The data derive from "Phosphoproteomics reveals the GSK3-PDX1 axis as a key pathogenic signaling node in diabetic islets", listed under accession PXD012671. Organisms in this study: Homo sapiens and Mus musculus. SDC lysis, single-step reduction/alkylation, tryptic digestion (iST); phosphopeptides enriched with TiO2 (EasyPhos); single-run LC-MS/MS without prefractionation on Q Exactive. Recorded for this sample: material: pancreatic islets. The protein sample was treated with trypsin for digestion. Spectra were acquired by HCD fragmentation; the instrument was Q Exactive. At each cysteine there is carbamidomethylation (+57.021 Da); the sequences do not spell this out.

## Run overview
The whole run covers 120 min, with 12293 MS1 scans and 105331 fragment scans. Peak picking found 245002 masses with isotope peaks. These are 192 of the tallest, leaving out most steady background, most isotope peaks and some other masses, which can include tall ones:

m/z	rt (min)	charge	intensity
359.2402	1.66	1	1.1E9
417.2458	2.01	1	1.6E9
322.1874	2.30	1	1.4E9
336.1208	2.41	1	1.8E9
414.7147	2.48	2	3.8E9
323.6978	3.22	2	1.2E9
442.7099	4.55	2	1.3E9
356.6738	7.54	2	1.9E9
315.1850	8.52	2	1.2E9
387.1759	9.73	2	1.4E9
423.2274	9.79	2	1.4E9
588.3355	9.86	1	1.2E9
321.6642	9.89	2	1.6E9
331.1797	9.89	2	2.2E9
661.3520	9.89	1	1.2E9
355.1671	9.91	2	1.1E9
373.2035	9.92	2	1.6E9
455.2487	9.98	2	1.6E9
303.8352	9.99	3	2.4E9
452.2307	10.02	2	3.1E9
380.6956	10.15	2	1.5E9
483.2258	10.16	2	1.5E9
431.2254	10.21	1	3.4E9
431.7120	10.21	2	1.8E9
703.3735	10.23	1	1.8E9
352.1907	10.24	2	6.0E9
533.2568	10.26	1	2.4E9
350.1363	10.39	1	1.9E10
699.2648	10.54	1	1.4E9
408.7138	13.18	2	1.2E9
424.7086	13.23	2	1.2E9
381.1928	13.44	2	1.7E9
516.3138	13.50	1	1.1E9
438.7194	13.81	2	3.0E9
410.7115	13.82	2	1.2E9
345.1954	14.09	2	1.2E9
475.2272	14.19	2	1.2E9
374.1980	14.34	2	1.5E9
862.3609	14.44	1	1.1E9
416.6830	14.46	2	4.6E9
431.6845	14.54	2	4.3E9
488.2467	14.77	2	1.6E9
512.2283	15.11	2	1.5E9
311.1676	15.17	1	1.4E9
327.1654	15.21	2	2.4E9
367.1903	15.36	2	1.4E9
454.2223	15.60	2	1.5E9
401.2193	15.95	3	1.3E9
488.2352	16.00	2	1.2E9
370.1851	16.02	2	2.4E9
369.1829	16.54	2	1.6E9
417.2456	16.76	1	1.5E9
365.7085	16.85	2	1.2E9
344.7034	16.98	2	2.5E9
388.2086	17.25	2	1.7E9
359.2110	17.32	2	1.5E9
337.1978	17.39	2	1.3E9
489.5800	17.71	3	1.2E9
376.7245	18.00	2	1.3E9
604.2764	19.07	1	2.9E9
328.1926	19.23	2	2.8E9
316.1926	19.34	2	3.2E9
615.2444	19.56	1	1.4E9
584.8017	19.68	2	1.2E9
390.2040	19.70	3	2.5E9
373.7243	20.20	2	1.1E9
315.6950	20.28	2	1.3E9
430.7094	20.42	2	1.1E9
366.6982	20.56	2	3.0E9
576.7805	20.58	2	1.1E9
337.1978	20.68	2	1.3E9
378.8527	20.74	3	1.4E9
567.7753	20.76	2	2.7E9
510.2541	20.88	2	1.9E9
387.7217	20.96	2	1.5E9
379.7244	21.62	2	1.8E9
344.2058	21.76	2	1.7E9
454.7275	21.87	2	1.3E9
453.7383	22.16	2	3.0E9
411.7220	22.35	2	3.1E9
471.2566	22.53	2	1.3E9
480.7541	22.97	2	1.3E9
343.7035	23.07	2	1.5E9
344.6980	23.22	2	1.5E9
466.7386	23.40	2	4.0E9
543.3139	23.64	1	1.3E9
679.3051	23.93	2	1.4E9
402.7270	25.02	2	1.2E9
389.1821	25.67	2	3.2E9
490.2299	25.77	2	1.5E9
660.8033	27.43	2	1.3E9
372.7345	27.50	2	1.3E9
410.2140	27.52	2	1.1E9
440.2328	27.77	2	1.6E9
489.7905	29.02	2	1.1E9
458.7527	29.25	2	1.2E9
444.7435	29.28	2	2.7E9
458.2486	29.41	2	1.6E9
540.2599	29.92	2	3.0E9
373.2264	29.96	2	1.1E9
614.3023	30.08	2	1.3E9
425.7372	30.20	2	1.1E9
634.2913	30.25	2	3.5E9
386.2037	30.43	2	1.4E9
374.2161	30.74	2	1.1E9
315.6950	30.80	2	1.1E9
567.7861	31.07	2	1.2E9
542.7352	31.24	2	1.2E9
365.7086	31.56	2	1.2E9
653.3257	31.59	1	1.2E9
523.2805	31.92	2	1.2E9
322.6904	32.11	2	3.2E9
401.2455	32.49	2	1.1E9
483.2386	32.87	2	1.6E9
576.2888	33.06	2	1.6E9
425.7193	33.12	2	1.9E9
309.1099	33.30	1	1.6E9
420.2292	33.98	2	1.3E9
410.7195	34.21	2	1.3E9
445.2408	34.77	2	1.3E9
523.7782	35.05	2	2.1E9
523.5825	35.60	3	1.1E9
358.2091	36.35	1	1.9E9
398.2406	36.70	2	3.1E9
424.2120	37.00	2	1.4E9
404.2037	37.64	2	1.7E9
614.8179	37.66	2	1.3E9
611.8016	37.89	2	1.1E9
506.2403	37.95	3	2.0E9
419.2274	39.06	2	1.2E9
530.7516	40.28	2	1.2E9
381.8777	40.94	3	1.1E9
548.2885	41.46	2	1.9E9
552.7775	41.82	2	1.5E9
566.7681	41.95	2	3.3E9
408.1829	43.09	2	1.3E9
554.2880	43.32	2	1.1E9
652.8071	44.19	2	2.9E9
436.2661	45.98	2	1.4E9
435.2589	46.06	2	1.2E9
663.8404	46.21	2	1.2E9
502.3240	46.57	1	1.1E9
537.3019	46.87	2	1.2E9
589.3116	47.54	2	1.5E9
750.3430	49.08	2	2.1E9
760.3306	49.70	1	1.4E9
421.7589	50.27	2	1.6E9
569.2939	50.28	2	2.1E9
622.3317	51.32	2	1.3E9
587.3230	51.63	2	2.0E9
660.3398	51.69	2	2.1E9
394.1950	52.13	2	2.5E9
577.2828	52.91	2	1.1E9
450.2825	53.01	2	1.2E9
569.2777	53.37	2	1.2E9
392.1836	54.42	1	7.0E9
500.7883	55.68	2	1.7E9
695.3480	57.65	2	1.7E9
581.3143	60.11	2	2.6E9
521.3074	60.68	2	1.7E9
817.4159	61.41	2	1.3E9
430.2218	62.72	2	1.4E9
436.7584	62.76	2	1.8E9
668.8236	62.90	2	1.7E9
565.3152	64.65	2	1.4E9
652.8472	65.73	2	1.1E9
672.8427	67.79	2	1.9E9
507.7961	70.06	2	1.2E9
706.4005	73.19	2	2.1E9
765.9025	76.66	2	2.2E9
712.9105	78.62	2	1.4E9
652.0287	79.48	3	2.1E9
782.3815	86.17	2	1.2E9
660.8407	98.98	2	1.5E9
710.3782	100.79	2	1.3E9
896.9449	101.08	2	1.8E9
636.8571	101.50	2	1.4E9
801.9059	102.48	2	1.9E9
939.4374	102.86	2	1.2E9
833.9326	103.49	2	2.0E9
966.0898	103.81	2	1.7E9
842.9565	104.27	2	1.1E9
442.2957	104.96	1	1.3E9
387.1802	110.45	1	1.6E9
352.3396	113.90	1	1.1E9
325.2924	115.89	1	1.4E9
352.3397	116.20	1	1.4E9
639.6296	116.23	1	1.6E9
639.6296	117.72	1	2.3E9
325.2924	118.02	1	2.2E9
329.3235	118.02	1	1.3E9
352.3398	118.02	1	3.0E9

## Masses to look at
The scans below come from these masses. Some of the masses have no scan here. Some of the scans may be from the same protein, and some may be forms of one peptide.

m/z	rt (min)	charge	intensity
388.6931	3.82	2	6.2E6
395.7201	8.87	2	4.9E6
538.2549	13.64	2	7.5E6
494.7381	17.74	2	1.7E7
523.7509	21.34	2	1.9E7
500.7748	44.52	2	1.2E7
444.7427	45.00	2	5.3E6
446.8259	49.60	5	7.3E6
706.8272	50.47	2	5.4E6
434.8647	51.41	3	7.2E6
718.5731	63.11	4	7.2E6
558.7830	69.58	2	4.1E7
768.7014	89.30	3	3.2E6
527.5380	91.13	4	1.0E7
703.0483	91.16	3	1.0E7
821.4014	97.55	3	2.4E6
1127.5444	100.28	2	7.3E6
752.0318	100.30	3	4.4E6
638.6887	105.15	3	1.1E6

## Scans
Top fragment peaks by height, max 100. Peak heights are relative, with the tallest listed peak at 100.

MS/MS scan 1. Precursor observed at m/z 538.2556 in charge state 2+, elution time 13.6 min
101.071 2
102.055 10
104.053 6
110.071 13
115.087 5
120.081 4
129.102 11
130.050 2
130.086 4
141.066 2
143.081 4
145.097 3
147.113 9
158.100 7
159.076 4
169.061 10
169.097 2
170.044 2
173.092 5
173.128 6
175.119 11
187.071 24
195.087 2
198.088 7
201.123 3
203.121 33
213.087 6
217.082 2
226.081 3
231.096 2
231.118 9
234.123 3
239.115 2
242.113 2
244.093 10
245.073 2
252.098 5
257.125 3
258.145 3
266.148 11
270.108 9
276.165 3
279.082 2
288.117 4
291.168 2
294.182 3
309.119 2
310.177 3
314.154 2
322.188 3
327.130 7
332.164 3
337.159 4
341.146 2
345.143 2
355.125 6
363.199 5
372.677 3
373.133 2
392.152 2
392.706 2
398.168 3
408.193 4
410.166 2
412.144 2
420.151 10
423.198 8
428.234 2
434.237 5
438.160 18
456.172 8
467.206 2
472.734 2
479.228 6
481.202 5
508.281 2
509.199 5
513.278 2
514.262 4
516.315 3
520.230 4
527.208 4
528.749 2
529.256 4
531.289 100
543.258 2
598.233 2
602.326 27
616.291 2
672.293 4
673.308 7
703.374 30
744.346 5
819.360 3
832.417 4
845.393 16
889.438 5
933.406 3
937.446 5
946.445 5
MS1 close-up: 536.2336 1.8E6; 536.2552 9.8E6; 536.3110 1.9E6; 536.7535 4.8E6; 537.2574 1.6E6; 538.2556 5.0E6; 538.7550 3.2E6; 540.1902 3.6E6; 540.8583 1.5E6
Ions assigned:
175.119  y1
276.165  y2
363.199  y3
434.237  y4
531.289  y5
266.148  y5(2+)
602.326  y6
703.374  y7
832.417  y8
889.438  y9
187.071  b2
244.093  b3
373.133  b4
513.278  y5-18
514.262  y5-17
169.061  b2-18
226.081  b3-18
355.125  b4-18
456.172  b5-18
527.208  b6-18
102.055  a1
159.076  a2
345.143  a4
145.097  int(TA-28)
169.097  int(AP)
173.092  int(TA)
213.087  int(Q[+0.9840]T-18)
231.096  int(Q[+0.9840]T)
270.108  int(GQ[+0.9840]T-18)
288.117  int(GQ[+0.9840]T)
Candidate: EGGQ[+0.9840]TAPASTR
Reliability: 99%

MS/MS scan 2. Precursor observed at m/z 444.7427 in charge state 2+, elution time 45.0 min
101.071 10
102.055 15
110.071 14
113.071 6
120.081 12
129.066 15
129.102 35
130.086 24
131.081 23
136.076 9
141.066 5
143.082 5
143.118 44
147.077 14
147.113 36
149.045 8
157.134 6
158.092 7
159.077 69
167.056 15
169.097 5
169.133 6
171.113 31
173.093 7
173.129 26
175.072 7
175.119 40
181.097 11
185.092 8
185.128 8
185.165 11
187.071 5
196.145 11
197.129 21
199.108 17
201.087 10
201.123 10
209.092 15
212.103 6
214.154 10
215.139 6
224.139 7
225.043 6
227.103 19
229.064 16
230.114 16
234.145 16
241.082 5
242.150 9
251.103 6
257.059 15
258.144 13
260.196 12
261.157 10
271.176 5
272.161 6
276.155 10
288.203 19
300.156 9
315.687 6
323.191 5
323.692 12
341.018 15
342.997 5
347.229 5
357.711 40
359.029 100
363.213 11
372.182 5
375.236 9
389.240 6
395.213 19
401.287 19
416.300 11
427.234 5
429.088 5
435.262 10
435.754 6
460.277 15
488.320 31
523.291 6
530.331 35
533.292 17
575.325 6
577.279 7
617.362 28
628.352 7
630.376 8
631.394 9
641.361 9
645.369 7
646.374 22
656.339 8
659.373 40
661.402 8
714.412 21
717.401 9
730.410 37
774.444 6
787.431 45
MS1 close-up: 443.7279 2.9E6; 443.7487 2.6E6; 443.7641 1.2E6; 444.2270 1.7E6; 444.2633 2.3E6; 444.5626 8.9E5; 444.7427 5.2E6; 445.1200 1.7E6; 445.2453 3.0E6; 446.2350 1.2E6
Ions assigned:
175.119  y1
288.203  y2
401.287  y3
530.331  y4
659.373  y5
730.410  y6
787.431  y7
159.077  b2
230.114  b3
158.092  y1-17
271.176  y2-17
641.361  y5-18
141.066  b2-18
212.103  b3-18
131.081  a2
102.055  imm. E
Candidate: TGAQ[+0.9840]ELLR
Reliability: 99%

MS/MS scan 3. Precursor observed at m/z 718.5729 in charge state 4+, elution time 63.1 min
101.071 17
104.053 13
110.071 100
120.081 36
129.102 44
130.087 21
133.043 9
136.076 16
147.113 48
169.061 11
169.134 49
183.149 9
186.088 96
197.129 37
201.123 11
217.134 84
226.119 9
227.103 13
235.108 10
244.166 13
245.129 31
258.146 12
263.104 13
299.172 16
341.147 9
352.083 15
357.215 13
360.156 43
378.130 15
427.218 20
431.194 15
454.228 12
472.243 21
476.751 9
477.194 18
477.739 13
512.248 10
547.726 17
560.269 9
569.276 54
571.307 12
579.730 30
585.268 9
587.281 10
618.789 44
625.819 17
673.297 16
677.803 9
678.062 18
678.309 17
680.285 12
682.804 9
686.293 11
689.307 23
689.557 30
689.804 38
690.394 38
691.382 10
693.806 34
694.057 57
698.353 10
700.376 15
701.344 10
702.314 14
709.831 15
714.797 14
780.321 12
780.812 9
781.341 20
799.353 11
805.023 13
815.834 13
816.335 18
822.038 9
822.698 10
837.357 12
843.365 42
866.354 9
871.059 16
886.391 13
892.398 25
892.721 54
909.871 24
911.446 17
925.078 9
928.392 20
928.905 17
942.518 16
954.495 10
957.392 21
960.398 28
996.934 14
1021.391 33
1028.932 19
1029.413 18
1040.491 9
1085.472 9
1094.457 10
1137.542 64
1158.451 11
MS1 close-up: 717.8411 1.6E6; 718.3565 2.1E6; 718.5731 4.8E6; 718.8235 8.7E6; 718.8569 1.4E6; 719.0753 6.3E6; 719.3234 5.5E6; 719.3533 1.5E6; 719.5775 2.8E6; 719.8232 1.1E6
Ions assigned:
147.113  y1
587.281  y6
702.314  y7
1021.391  y10
1158.451  y11
579.730  y11(2+)
714.797  y14(2+)
780.321  y15(2+)
815.834  y16(2+)
866.354  y17(2+)
909.871  y18(2+)
960.398  y19(2+)
1028.932  y20(2+)
686.293  y20(3+)
781.341  y23(3+)
805.023  y24(3+)
843.365  y25(3+)
892.398  y26(3+)
693.806  y27(4+)
197.129  b2
476.751  b9(2+)
129.102  y1-18
130.087  y1-17
258.146  y2-17
957.392  y10-64
1094.457  y11-64
547.726  y11-64(2+)
996.934  y20-64(2+)
512.248  b5-18
169.134  a2
357.215  int(AATL)
360.156  int(PFD)
431.194  int(PFDA)
101.071  imm. Q
104.053  imm. M
110.071  imm. H
120.081  imm. F
694.057  y27(4+)+i
816.335  y16(2+)+i
Candidate: VPFDAATLHTSTAMAAQHGM[+15.9949]DDD[-18.0106]GTGQK
Reliability: 55%
Other candidates: VPFDAATLHTSTAMAAQHGM[+15.9949]DDDGT[-18.0106]GQK (confidence 15%); VPFDAATLHTSTAMAAQHGM[+15.9949]DD[-18.0106]DGTGQK (confidence 15%)
The fragments leave the site open.

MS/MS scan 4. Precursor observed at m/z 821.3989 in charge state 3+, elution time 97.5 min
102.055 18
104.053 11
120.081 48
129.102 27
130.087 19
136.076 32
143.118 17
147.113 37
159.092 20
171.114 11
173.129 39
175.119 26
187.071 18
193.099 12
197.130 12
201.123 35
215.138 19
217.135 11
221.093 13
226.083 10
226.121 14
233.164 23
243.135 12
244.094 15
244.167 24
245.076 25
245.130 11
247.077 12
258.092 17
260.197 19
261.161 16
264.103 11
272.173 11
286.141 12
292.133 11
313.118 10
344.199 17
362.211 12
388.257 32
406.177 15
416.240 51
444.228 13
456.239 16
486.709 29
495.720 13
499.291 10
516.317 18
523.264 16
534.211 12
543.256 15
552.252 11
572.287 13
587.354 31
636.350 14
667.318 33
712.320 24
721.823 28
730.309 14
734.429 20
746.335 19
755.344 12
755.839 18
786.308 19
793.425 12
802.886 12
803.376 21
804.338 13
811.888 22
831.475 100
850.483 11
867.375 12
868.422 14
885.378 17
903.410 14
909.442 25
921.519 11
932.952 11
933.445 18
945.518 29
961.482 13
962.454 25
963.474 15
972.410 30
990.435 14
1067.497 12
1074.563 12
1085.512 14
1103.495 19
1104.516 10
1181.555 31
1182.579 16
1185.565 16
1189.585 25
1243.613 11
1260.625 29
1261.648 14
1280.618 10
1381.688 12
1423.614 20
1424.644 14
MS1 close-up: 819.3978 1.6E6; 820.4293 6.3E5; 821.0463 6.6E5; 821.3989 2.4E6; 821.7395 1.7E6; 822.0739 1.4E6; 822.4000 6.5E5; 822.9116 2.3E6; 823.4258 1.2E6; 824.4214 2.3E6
Ions assigned:
147.113  y1
260.197  y2
388.257  y4
516.317  y5
587.354  y6
734.429  y7
831.475  y8
416.240  y8(2+)
945.518  y9
1074.563  y10
1189.585  y11
1260.625  y12
990.435  b11
1103.495  b12
129.102  y1-18
130.087  y1-17
499.291  y5-17
1243.613  y12-17
786.308  b9-18
885.378  b10-18
972.410  b11-18
1085.512  b12-18
1185.565  b13-17
226.083  int(N[-17.0265]GA)
286.141  int(VAD)
313.118  int(SN[-17.0265]GA)
444.228  int(PFAQ)
572.287  int(PFAQGA)
102.055  imm. E
104.053  imm. M
120.081  imm. F
Candidate: VSN[-17.0265]GAGTM[+15.9949]SVSLVADENPFAQGALK
Reliability: 65%

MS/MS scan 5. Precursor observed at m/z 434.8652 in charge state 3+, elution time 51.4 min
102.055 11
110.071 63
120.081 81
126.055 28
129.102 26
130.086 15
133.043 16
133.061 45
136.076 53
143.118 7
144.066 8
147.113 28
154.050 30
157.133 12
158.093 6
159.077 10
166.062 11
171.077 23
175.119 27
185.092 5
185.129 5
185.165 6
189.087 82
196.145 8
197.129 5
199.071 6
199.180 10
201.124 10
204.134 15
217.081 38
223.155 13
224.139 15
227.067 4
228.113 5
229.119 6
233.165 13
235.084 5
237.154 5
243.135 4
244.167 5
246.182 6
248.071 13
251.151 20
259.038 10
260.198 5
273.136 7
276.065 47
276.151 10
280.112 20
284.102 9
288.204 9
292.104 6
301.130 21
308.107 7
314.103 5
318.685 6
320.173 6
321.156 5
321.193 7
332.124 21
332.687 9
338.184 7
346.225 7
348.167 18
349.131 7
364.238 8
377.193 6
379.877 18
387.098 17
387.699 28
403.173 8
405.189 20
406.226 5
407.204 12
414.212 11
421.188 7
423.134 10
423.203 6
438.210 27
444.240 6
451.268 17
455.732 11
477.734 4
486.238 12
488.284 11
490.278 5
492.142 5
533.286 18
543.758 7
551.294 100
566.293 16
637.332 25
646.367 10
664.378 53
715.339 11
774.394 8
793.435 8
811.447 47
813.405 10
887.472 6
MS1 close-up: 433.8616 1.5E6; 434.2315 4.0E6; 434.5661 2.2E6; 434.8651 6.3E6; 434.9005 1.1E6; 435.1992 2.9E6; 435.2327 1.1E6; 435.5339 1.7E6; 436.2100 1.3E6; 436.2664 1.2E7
Ions assigned:
147.113  y1
204.134  y2
438.210  y4
551.294  y5
276.151  y5(2+)
664.378  y6
811.447  y7
406.226  y7(2+)
486.238  y8(2+)
543.758  y9(2+)
217.081  b2
492.142  b4
129.102  y1-18
130.086  y1-17
421.188  y4-17
533.286  y5-18
646.367  y6-18
793.435  y7-18
477.734  y8-17(2+)
199.071  b2-18
314.103  b3-18
189.087  a2
235.084  int(D[-18.0106]H)
248.071  int(DC-28)
276.065  int(DC)
280.112  int(CF-28)
292.104  int(D[-18.0106]HG)
308.107  int(CF)
348.167  int(LD[-18.0106]H)
405.189  int(LD[-18.0106]HG)
423.134  int(DCF)
102.055  imm. E
110.071  imm. H
120.081  imm. F
133.043  imm. C(cam)
Candidate: SEDCFILD[-18.0106]HGK
Reliability: 90%

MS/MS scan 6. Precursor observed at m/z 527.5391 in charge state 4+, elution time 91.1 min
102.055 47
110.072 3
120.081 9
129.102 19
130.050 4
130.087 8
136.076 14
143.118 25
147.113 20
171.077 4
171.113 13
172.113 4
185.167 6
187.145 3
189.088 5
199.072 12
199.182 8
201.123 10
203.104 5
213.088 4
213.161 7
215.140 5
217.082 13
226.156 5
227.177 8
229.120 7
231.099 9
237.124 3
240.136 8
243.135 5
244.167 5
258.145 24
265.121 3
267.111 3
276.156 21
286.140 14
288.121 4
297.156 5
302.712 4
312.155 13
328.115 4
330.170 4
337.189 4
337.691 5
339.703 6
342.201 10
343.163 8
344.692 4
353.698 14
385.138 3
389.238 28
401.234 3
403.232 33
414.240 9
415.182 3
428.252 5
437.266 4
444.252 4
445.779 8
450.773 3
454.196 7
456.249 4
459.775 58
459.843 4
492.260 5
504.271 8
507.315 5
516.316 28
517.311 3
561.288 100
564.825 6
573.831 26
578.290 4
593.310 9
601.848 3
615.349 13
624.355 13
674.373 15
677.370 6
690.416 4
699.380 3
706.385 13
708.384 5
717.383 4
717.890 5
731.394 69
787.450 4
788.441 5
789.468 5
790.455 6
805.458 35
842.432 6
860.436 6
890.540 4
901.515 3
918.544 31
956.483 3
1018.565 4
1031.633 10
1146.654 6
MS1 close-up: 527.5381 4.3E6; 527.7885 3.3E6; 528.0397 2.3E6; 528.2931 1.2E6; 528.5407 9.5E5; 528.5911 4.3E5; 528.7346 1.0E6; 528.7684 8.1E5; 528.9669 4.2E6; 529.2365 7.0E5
Ions assigned:
147.113  y1
276.156  y2
389.238  y3
504.271  y4
561.288  y5
674.373  y6
337.691  y6(2+)
731.394  y7
860.436  y8
226.156  b2
492.260  b4
593.310  b5
297.156  b5(2+)
706.385  b6
353.698  b6(2+)
805.458  b7
403.232  b7(2+)
918.544  b8
459.775  b8(2+)
1031.633  b9
516.316  b9(2+)
1146.654  b10
573.831  b10(2+)
624.355  b11(2+)
717.383  b13(2+)
129.102  y1-18
130.087  y1-17
258.145  y2-18
842.432  y8-18
337.189  b3-18
344.692  b6-18(2+)
787.450  b7-18
901.515  b8-17
450.773  b8-18(2+)
507.315  b9-18(2+)
564.825  b10-18(2+)
615.349  b11-18(2+)
708.384  b13-18(2+)
143.118  int(GL-28)
171.113  int(GL)
185.167  int(LV-28)
187.145  int(TL-28)
189.088  int(DT-28)
199.072  int(DT-18)
199.182  int(LL-28)
201.123  int(LD-28)
203.104  int(TE-28)
213.088  int(TE-18)
213.161  int(LV)
215.140  int(TL)
217.082  int(DT)
227.177  int(LL)
229.120  int(LD)
231.099  int(TE)
243.135  int(IE)
267.111  int(EH)
286.140  int(LGD)
288.121  int(TEG)
342.201  int(LLD)
343.163  int(GLGD)
415.182  int(GDIE)
578.290  int(PEHTL)
102.055  imm. E
110.072  imm. H
717.890  b13(2+)+i
Candidate: KPEHTLVLLDTEGLGDIEK
Reliability: 99%

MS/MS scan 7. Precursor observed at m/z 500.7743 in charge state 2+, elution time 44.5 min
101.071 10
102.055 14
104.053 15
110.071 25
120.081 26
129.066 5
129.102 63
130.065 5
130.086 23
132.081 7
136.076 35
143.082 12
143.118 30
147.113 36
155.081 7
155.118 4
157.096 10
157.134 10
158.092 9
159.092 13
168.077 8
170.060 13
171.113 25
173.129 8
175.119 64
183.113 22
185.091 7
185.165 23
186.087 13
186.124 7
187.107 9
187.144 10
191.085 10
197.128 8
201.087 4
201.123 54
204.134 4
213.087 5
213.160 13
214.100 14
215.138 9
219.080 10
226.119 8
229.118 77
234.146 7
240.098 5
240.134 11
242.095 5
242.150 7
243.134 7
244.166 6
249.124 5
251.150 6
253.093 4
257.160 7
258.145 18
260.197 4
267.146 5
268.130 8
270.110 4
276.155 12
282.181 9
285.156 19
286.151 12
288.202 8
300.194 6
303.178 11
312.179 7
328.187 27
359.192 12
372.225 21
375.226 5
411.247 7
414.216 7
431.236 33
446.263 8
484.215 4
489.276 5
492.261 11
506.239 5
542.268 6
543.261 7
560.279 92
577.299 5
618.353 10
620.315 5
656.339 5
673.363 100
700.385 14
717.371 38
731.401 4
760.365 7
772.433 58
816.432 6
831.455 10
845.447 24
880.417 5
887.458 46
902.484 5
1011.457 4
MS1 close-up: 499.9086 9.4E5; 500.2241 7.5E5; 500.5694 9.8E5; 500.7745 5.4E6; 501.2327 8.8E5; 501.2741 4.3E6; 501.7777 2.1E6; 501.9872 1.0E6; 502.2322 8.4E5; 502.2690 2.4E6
Ions assigned:
175.119  y1
303.178  y2
431.236  y3
560.279  y4
673.363  y5
772.433  y6
887.458  y7
229.118  b2
328.187  b3
158.092  y1-17
286.151  y2-17
542.268  y4-18
656.339  y5-17
201.123  a2
300.194  a3
492.261  parent-17(2+)
101.071  imm. Q
102.055  imm. E
Candidate: LDVLEQQR
Reliability: 99%

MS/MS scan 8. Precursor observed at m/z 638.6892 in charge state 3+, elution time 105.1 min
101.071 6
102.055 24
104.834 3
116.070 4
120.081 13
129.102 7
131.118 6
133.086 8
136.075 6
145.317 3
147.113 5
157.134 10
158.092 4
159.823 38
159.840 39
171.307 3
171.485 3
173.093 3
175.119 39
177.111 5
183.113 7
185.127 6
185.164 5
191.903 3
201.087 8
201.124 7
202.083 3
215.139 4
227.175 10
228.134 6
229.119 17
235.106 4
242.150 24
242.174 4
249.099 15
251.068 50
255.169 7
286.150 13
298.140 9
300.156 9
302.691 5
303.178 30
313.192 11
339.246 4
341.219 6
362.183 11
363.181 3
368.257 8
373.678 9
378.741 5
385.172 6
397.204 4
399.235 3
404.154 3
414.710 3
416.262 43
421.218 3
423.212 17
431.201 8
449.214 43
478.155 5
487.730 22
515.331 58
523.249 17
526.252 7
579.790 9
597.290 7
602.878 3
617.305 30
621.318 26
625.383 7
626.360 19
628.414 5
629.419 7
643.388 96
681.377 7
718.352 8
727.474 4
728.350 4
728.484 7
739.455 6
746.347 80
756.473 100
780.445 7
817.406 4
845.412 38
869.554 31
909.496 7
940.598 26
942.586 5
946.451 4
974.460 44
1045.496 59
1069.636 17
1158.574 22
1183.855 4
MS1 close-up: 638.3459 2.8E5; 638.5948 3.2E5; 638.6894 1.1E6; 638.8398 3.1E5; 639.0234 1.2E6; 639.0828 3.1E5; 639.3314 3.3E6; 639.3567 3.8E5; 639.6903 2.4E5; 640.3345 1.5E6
Ions assigned:
175.119  y1
303.178  y2
416.262  y3
515.331  y4
643.388  y5
756.473  y6
378.741  y6(2+)
869.554  y7
940.598  y8
1069.636  y9
249.099  b2
362.183  b3
449.214  b4
617.305  b6
746.347  b7
373.678  b7(2+)
845.412  b8
423.212  b8(2+)
974.460  b9
487.730  b9(2+)
1045.496  b10
523.249  b10(2+)
1158.574  b11
579.790  b11(2+)
158.092  y1-17
286.150  y2-17
399.235  y3-17
626.360  y5-17
431.201  b4-18
421.218  a4
718.352  a7
157.134  int(AI-28)
173.093  int(AE-28)
183.113  int(LS-18)
185.127  int(AI)
201.087  int(AE)
201.124  int(LS)
227.175  int(IL)
228.134  int(QV)
229.119  int(EV)
242.150  int(LQ)
298.140  int(PAE)
300.156  int(AEV)
341.219  int(LQV)
385.172  int(SPAE)
526.252  int(PAEVE)
597.290  int(PAEVEA)
101.071  imm. Q
102.055  imm. E
Candidate: [-17.0265]-QHLSPAEVEAILQVIQR
Reliability: 99%

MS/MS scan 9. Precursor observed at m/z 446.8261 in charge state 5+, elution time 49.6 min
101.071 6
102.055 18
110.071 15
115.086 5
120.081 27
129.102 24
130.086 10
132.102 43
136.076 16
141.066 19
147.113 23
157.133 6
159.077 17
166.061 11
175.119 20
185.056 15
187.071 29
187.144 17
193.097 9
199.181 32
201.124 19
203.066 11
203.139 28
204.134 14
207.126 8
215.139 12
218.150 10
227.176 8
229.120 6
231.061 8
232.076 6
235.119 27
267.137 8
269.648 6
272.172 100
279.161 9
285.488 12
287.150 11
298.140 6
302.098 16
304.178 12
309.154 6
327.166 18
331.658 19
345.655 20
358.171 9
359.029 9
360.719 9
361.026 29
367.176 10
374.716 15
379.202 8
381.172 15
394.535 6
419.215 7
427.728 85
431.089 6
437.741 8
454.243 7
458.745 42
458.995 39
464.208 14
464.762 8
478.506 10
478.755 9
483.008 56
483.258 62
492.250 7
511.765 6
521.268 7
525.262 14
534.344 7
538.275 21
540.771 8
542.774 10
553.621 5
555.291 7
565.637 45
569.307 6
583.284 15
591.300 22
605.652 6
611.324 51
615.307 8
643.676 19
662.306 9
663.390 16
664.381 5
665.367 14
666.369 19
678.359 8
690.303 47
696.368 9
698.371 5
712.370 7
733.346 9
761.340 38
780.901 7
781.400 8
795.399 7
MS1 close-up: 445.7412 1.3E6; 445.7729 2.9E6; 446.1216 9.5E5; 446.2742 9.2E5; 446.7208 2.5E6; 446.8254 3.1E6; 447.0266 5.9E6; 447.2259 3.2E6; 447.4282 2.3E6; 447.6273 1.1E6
Ions assigned:
175.119  y1
272.172  y2
279.161  y4(2+)
379.202  y6(2+)
427.728  y7(2+)
285.488  y7(3+)
492.250  y8(2+)
542.774  y9(2+)
591.300  y10(2+)
394.535  y10(3+)
696.368  y12(2+)
565.637  y14(3+)
611.324  y15(3+)
643.676  y16(3+)
187.071  b2
302.098  b3
525.262  b9(2+)
419.215  y7-17(2+)
615.307  b11-18(2+)
159.077  a2
298.140  int(EPA)
454.243  int(PAER)
583.284  int(PAERE)
102.055  imm. E
110.071  imm. H
120.081  imm. F
Candidate: ADDPHFRPLPTEPAEREPR
Reliability: 99%

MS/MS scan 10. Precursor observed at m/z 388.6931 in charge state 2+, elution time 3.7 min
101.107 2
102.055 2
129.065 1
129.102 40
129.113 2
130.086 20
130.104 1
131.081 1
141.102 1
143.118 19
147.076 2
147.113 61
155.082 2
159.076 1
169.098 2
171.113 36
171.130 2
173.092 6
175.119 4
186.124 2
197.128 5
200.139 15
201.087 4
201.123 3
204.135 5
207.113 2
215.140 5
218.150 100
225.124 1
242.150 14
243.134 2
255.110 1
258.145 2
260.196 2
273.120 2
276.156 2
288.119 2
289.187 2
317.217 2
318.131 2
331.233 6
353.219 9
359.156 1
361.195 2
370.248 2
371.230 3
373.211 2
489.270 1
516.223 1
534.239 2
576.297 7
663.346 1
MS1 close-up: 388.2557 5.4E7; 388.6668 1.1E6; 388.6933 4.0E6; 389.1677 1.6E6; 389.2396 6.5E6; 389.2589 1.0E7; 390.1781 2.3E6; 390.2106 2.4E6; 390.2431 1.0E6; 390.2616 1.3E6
Ions assigned:
147.113  y1
218.150  y2
289.187  y3
489.270  y5
576.297  y6
201.087  b2
288.119  b3
359.156  b4
129.102  y1-18
130.086  y1-17
200.139  y2-18
201.123  y2-17
173.092  a2
131.081  int(SA-28)
159.076  int(SA)
101.107  imm. K
102.055  imm. E
130.104  y1-18+i
Candidate: AESAEAAK
Reliability: 95%

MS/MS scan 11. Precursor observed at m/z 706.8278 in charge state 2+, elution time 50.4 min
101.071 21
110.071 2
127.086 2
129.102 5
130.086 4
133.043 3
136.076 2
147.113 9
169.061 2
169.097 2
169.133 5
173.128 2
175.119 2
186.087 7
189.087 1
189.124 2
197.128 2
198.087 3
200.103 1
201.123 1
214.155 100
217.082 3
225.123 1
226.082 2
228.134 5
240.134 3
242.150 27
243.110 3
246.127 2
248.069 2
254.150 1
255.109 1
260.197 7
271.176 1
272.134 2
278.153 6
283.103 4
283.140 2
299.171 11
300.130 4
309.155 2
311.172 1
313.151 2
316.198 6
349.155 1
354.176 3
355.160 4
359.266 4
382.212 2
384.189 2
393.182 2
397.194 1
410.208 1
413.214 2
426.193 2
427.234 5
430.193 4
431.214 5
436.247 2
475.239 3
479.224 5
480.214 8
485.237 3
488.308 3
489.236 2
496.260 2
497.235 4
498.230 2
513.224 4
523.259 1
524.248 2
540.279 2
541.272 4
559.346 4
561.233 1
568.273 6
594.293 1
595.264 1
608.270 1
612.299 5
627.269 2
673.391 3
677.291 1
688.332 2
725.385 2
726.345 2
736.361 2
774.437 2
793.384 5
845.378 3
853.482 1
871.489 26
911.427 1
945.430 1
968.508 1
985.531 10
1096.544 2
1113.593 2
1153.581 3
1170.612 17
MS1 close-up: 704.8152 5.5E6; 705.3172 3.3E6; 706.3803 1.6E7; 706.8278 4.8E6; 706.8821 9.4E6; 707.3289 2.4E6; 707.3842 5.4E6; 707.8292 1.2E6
Ions assigned:
189.124  y2
349.155  y3
677.291  y7
845.378  y9
169.097  b2
240.134  b3
311.172  b4
497.235  b6
568.273  b7
736.361  b9
793.384  b10
479.224  b6-18
540.279  a7
133.043  imm. C(cam)
Candidate: APAADAAPAGPSSCLG
Reliability: 90%

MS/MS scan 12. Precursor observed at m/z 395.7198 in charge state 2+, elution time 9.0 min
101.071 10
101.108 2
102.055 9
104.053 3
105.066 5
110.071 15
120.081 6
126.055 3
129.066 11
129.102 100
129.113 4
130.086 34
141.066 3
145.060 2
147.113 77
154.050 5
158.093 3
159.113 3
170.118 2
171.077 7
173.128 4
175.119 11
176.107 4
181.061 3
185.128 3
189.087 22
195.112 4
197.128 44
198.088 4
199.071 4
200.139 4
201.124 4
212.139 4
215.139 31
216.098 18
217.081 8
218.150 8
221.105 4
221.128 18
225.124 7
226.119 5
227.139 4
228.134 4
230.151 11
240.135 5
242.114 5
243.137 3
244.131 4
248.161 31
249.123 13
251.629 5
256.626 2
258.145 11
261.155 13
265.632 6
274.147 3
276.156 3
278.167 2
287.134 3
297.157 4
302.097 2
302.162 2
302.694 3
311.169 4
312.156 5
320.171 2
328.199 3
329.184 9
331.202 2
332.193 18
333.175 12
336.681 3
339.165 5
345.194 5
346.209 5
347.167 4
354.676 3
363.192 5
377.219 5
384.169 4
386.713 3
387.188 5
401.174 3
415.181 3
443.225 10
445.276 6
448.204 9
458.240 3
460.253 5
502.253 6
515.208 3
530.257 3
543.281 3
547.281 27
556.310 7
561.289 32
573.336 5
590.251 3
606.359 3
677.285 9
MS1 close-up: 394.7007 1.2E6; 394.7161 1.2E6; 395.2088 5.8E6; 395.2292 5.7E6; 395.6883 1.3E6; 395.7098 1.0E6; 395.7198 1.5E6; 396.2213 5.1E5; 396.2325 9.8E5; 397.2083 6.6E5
Ions assigned:
147.113  y1
276.156  y2
333.175  y3
448.204  y4
561.289  y5
345.194  y6(2+)
230.151  b2
258.145  b5(2+)
129.102  y1-18
130.086  y1-17
543.281  y5-18
336.681  y6-17(2+)
212.139  b2-18
386.713  parent-18(2+)
302.097  int(DGE)
415.181  int(LDGE)
101.108  imm. K
102.055  imm. E
Candidate: TKLDGEK
Reliability: 99%

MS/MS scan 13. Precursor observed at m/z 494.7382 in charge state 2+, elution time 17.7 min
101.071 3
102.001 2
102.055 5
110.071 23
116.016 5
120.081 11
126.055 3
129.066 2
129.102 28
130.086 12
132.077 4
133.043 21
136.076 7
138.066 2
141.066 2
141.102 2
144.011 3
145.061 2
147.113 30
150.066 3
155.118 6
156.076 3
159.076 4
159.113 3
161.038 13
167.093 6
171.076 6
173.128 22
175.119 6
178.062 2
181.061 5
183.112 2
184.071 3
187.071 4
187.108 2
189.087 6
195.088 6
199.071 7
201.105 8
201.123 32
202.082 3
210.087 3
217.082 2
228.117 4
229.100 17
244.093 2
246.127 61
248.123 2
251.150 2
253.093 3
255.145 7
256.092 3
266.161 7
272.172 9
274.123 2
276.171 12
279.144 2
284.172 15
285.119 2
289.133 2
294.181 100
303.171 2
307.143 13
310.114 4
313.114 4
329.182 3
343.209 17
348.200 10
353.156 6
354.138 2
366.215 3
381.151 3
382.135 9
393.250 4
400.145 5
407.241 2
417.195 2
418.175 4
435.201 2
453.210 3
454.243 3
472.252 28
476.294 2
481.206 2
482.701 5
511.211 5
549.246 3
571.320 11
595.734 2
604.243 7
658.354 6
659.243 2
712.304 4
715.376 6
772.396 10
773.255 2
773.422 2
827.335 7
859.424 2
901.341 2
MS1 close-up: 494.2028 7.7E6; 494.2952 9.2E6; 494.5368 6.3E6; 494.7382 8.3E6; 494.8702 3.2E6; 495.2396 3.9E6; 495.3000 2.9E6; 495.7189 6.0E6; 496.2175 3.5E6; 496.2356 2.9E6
Ions assigned:
175.119  y1
272.172  y2
343.209  y3
472.252  y4
571.320  y5
658.354  y6
715.376  y7
772.396  y8
859.424  y9
217.082  b2
255.145  y2-17
454.243  y4-18
199.071  b2-18
256.092  b3-18
313.114  b4-18
400.145  b5-18
102.055  a1
189.087  a2
Candidate: ESGGSVEAPR
Reliability: 99%

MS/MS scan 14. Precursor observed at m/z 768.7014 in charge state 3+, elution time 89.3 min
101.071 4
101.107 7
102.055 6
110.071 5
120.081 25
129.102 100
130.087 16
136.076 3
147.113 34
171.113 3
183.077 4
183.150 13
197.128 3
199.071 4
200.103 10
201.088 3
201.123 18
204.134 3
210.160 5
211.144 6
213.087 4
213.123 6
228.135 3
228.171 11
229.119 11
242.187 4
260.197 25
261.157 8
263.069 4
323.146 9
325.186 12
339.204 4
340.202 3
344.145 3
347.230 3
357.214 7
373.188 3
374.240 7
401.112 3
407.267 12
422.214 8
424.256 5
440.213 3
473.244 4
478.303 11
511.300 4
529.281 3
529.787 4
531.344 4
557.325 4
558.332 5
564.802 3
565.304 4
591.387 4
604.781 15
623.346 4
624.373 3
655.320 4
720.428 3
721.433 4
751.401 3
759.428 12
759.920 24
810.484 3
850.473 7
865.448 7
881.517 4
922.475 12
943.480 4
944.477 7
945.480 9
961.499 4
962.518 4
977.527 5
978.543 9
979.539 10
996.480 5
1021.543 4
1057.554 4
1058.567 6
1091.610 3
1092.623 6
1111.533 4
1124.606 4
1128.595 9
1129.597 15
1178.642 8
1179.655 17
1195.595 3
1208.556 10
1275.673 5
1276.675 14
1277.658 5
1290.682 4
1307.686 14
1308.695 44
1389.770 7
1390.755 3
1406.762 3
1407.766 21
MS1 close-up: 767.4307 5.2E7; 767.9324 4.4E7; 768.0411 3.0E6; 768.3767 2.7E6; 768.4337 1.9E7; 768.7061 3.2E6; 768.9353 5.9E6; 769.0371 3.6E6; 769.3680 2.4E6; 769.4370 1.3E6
Ions assigned:
147.113  y1
204.134  y2
261.157  y3
374.240  y4
996.480  y9
1208.556  y11
604.781  y11(2+)
200.103  b2
623.346  b6
129.102  y1-18
130.087  y1-17
357.214  y4-17
183.077  b2-17
101.071  imm. Q
101.107  imm. K
102.055  imm. E
120.081  imm. F
Candidate: AQPVQVAEGSEPDGFW[+31.9898]EALGGK
Reliability: 35%

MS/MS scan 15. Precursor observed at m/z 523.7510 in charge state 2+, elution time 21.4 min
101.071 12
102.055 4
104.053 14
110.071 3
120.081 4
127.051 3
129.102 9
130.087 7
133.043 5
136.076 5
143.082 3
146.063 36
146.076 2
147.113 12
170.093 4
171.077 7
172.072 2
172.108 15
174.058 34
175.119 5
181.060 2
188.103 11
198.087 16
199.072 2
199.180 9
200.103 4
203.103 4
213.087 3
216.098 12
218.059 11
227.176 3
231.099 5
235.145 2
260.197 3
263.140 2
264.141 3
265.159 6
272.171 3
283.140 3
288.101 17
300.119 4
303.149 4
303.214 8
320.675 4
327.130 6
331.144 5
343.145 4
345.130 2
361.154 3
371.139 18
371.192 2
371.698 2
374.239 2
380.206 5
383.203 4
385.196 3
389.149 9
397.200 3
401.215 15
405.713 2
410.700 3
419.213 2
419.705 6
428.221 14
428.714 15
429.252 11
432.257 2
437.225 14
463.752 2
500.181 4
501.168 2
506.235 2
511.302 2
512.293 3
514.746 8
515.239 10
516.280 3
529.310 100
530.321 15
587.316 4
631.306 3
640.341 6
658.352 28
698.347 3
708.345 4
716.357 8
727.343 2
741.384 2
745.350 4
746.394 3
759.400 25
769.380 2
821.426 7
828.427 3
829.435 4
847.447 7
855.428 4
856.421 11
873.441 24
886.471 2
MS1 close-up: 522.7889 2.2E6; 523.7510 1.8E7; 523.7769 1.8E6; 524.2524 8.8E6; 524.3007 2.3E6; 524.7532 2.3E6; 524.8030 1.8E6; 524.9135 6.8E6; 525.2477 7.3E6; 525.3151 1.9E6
Ions assigned:
147.113  y1
429.252  y4
516.280  y5
587.316  y6
716.357  y7
829.435  y8
886.471  y9
218.059  b2
331.144  b3
129.102  y1-18
130.087  y1-17
698.347  y7-18
133.043  a1
303.149  a3
514.746  parent-18(2+)
515.239  parent-17(2+)
101.071  imm. Q
102.055  imm. E
Candidate: CGIEASPGQK
Reliability: 90%

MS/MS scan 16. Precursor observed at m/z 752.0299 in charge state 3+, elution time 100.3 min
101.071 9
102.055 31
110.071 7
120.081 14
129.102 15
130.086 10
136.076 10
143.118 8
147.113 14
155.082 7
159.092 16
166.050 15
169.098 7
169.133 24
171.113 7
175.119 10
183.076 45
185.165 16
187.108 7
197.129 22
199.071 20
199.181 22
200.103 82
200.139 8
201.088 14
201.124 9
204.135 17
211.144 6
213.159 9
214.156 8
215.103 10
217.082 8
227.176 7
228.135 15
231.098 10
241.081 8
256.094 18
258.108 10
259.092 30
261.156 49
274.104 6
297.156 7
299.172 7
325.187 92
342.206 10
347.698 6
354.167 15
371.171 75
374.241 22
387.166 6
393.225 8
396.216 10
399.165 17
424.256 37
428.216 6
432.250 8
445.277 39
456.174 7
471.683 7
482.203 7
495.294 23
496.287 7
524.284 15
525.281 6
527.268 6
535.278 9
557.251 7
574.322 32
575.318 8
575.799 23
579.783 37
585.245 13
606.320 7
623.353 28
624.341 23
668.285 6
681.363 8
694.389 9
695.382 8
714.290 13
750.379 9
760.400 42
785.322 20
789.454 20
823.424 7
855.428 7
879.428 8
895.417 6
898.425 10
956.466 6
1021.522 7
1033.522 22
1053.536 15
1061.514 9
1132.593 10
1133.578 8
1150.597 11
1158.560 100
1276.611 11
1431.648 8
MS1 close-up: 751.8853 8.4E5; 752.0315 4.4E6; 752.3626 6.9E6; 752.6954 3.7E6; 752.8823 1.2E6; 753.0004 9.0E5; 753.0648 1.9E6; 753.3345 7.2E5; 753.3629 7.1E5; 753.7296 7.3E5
Ions assigned:
147.113  y1
204.135  y2
261.156  y3
374.241  y4
445.277  y5
574.322  y6
760.400  y7
1061.514  y10
1158.560  y11
579.783  y11(2+)
1431.648  y14
200.103  b2
297.156  b3
524.284  b5
623.353  b6
694.389  b7
823.424  b8
129.102  y1-18
130.086  y1-17
187.108  y2-17
183.076  b2-17
606.320  b6-17
496.287  a5
228.135  int(LGG)
256.094  int(EGS-18)
258.108  int(AEG)
274.104  int(EGS)
299.172  int(QVA)
325.187  int(QPV)
387.166  int(WEA)
399.165  int(PD[-18.0106]GF)
424.256  int(PVQV)
428.216  int(QVAE)
495.294  int(PVQVA)
585.245  int(PD[-18.0106]GFW)
714.290  int(PD[-18.0106]GFWE)
101.071  imm. Q
102.055  imm. E
120.081  imm. F
159.092  imm. W
Candidate: AQPVQVAEGSEPD[-18.0106]GFWEALGGK
Reliability: 85%

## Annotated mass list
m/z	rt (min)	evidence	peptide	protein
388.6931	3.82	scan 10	AESAEAAK	GBP2
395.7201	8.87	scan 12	TKLDGEK	MAT2B
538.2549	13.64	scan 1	EGGQ[+0.9840]TAPASTR	GSN
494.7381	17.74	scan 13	ESGGSVEAPR	RPH3AL
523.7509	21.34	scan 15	CGIEASPGQK	RPH3AL
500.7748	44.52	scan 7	LDVLEQQR	RPH3AL
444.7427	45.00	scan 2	TGAQ[+0.9840]ELLR	GSN
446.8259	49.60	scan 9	ADDPHFRPLPTEPAEREPR	RPH3AL
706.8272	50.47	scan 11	APAADAAPAGPSSCLG	RPH3AL
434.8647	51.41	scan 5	SEDCFILD[-18.0106]HGK	GSN
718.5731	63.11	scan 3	VPFDAATLHTSTAMAAQHGM[+15.9949]DDD[-18.0106]GTGQK (site uncertain)	GSN
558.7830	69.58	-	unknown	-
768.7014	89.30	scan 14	AQPVQVAEGSEPDGFW[+31.9898]EALGGK (only a guess)	GSN, if the peptide is right
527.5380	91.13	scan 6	KPEHTLVLLDTEGLGDIEK	GBP2
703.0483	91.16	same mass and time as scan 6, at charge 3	KPEHTLVLLDTEGLGDIEK	GBP2
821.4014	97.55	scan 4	VSN[-17.0265]GAGTM[+15.9949]SVSLVADENPFAQGALK (uncertain)	GSN, if the peptide is right
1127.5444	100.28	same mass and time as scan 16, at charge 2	AQPVQVAEGSEPD[-18.0106]GFWEALGGK	GSN
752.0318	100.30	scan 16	AQPVQVAEGSEPD[-18.0106]GFWEALGGK	GSN
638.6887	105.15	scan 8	[-17.0265]-QHLSPAEVEAILQVIQR	RPH3AL

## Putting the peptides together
- Scans 1, 2, 3, 5 and 16: 5 peptides of Gelsolin (GSN, P06396). These scans cover residues 328-338, 420-447, 554-564, 616-623 and 627-648 of its 782 residues. Scans 4 and 14 may belong here too.
- Scans 6 and 10: 2 peptides of Guanylate-binding protein 2 (GBP2, P32456). These scans cover residues 88-106 and 494-501 of its 591 residues.
- Scans 7, 8, 9, 11, 13 and 15: 6 peptides of Rab effector Noc2 (RPH3AL, Q9UNE2). These scans cover residues 45-61, 65-72, 123-132, 172-190, 241-250 and 300-315 of its 315 residues.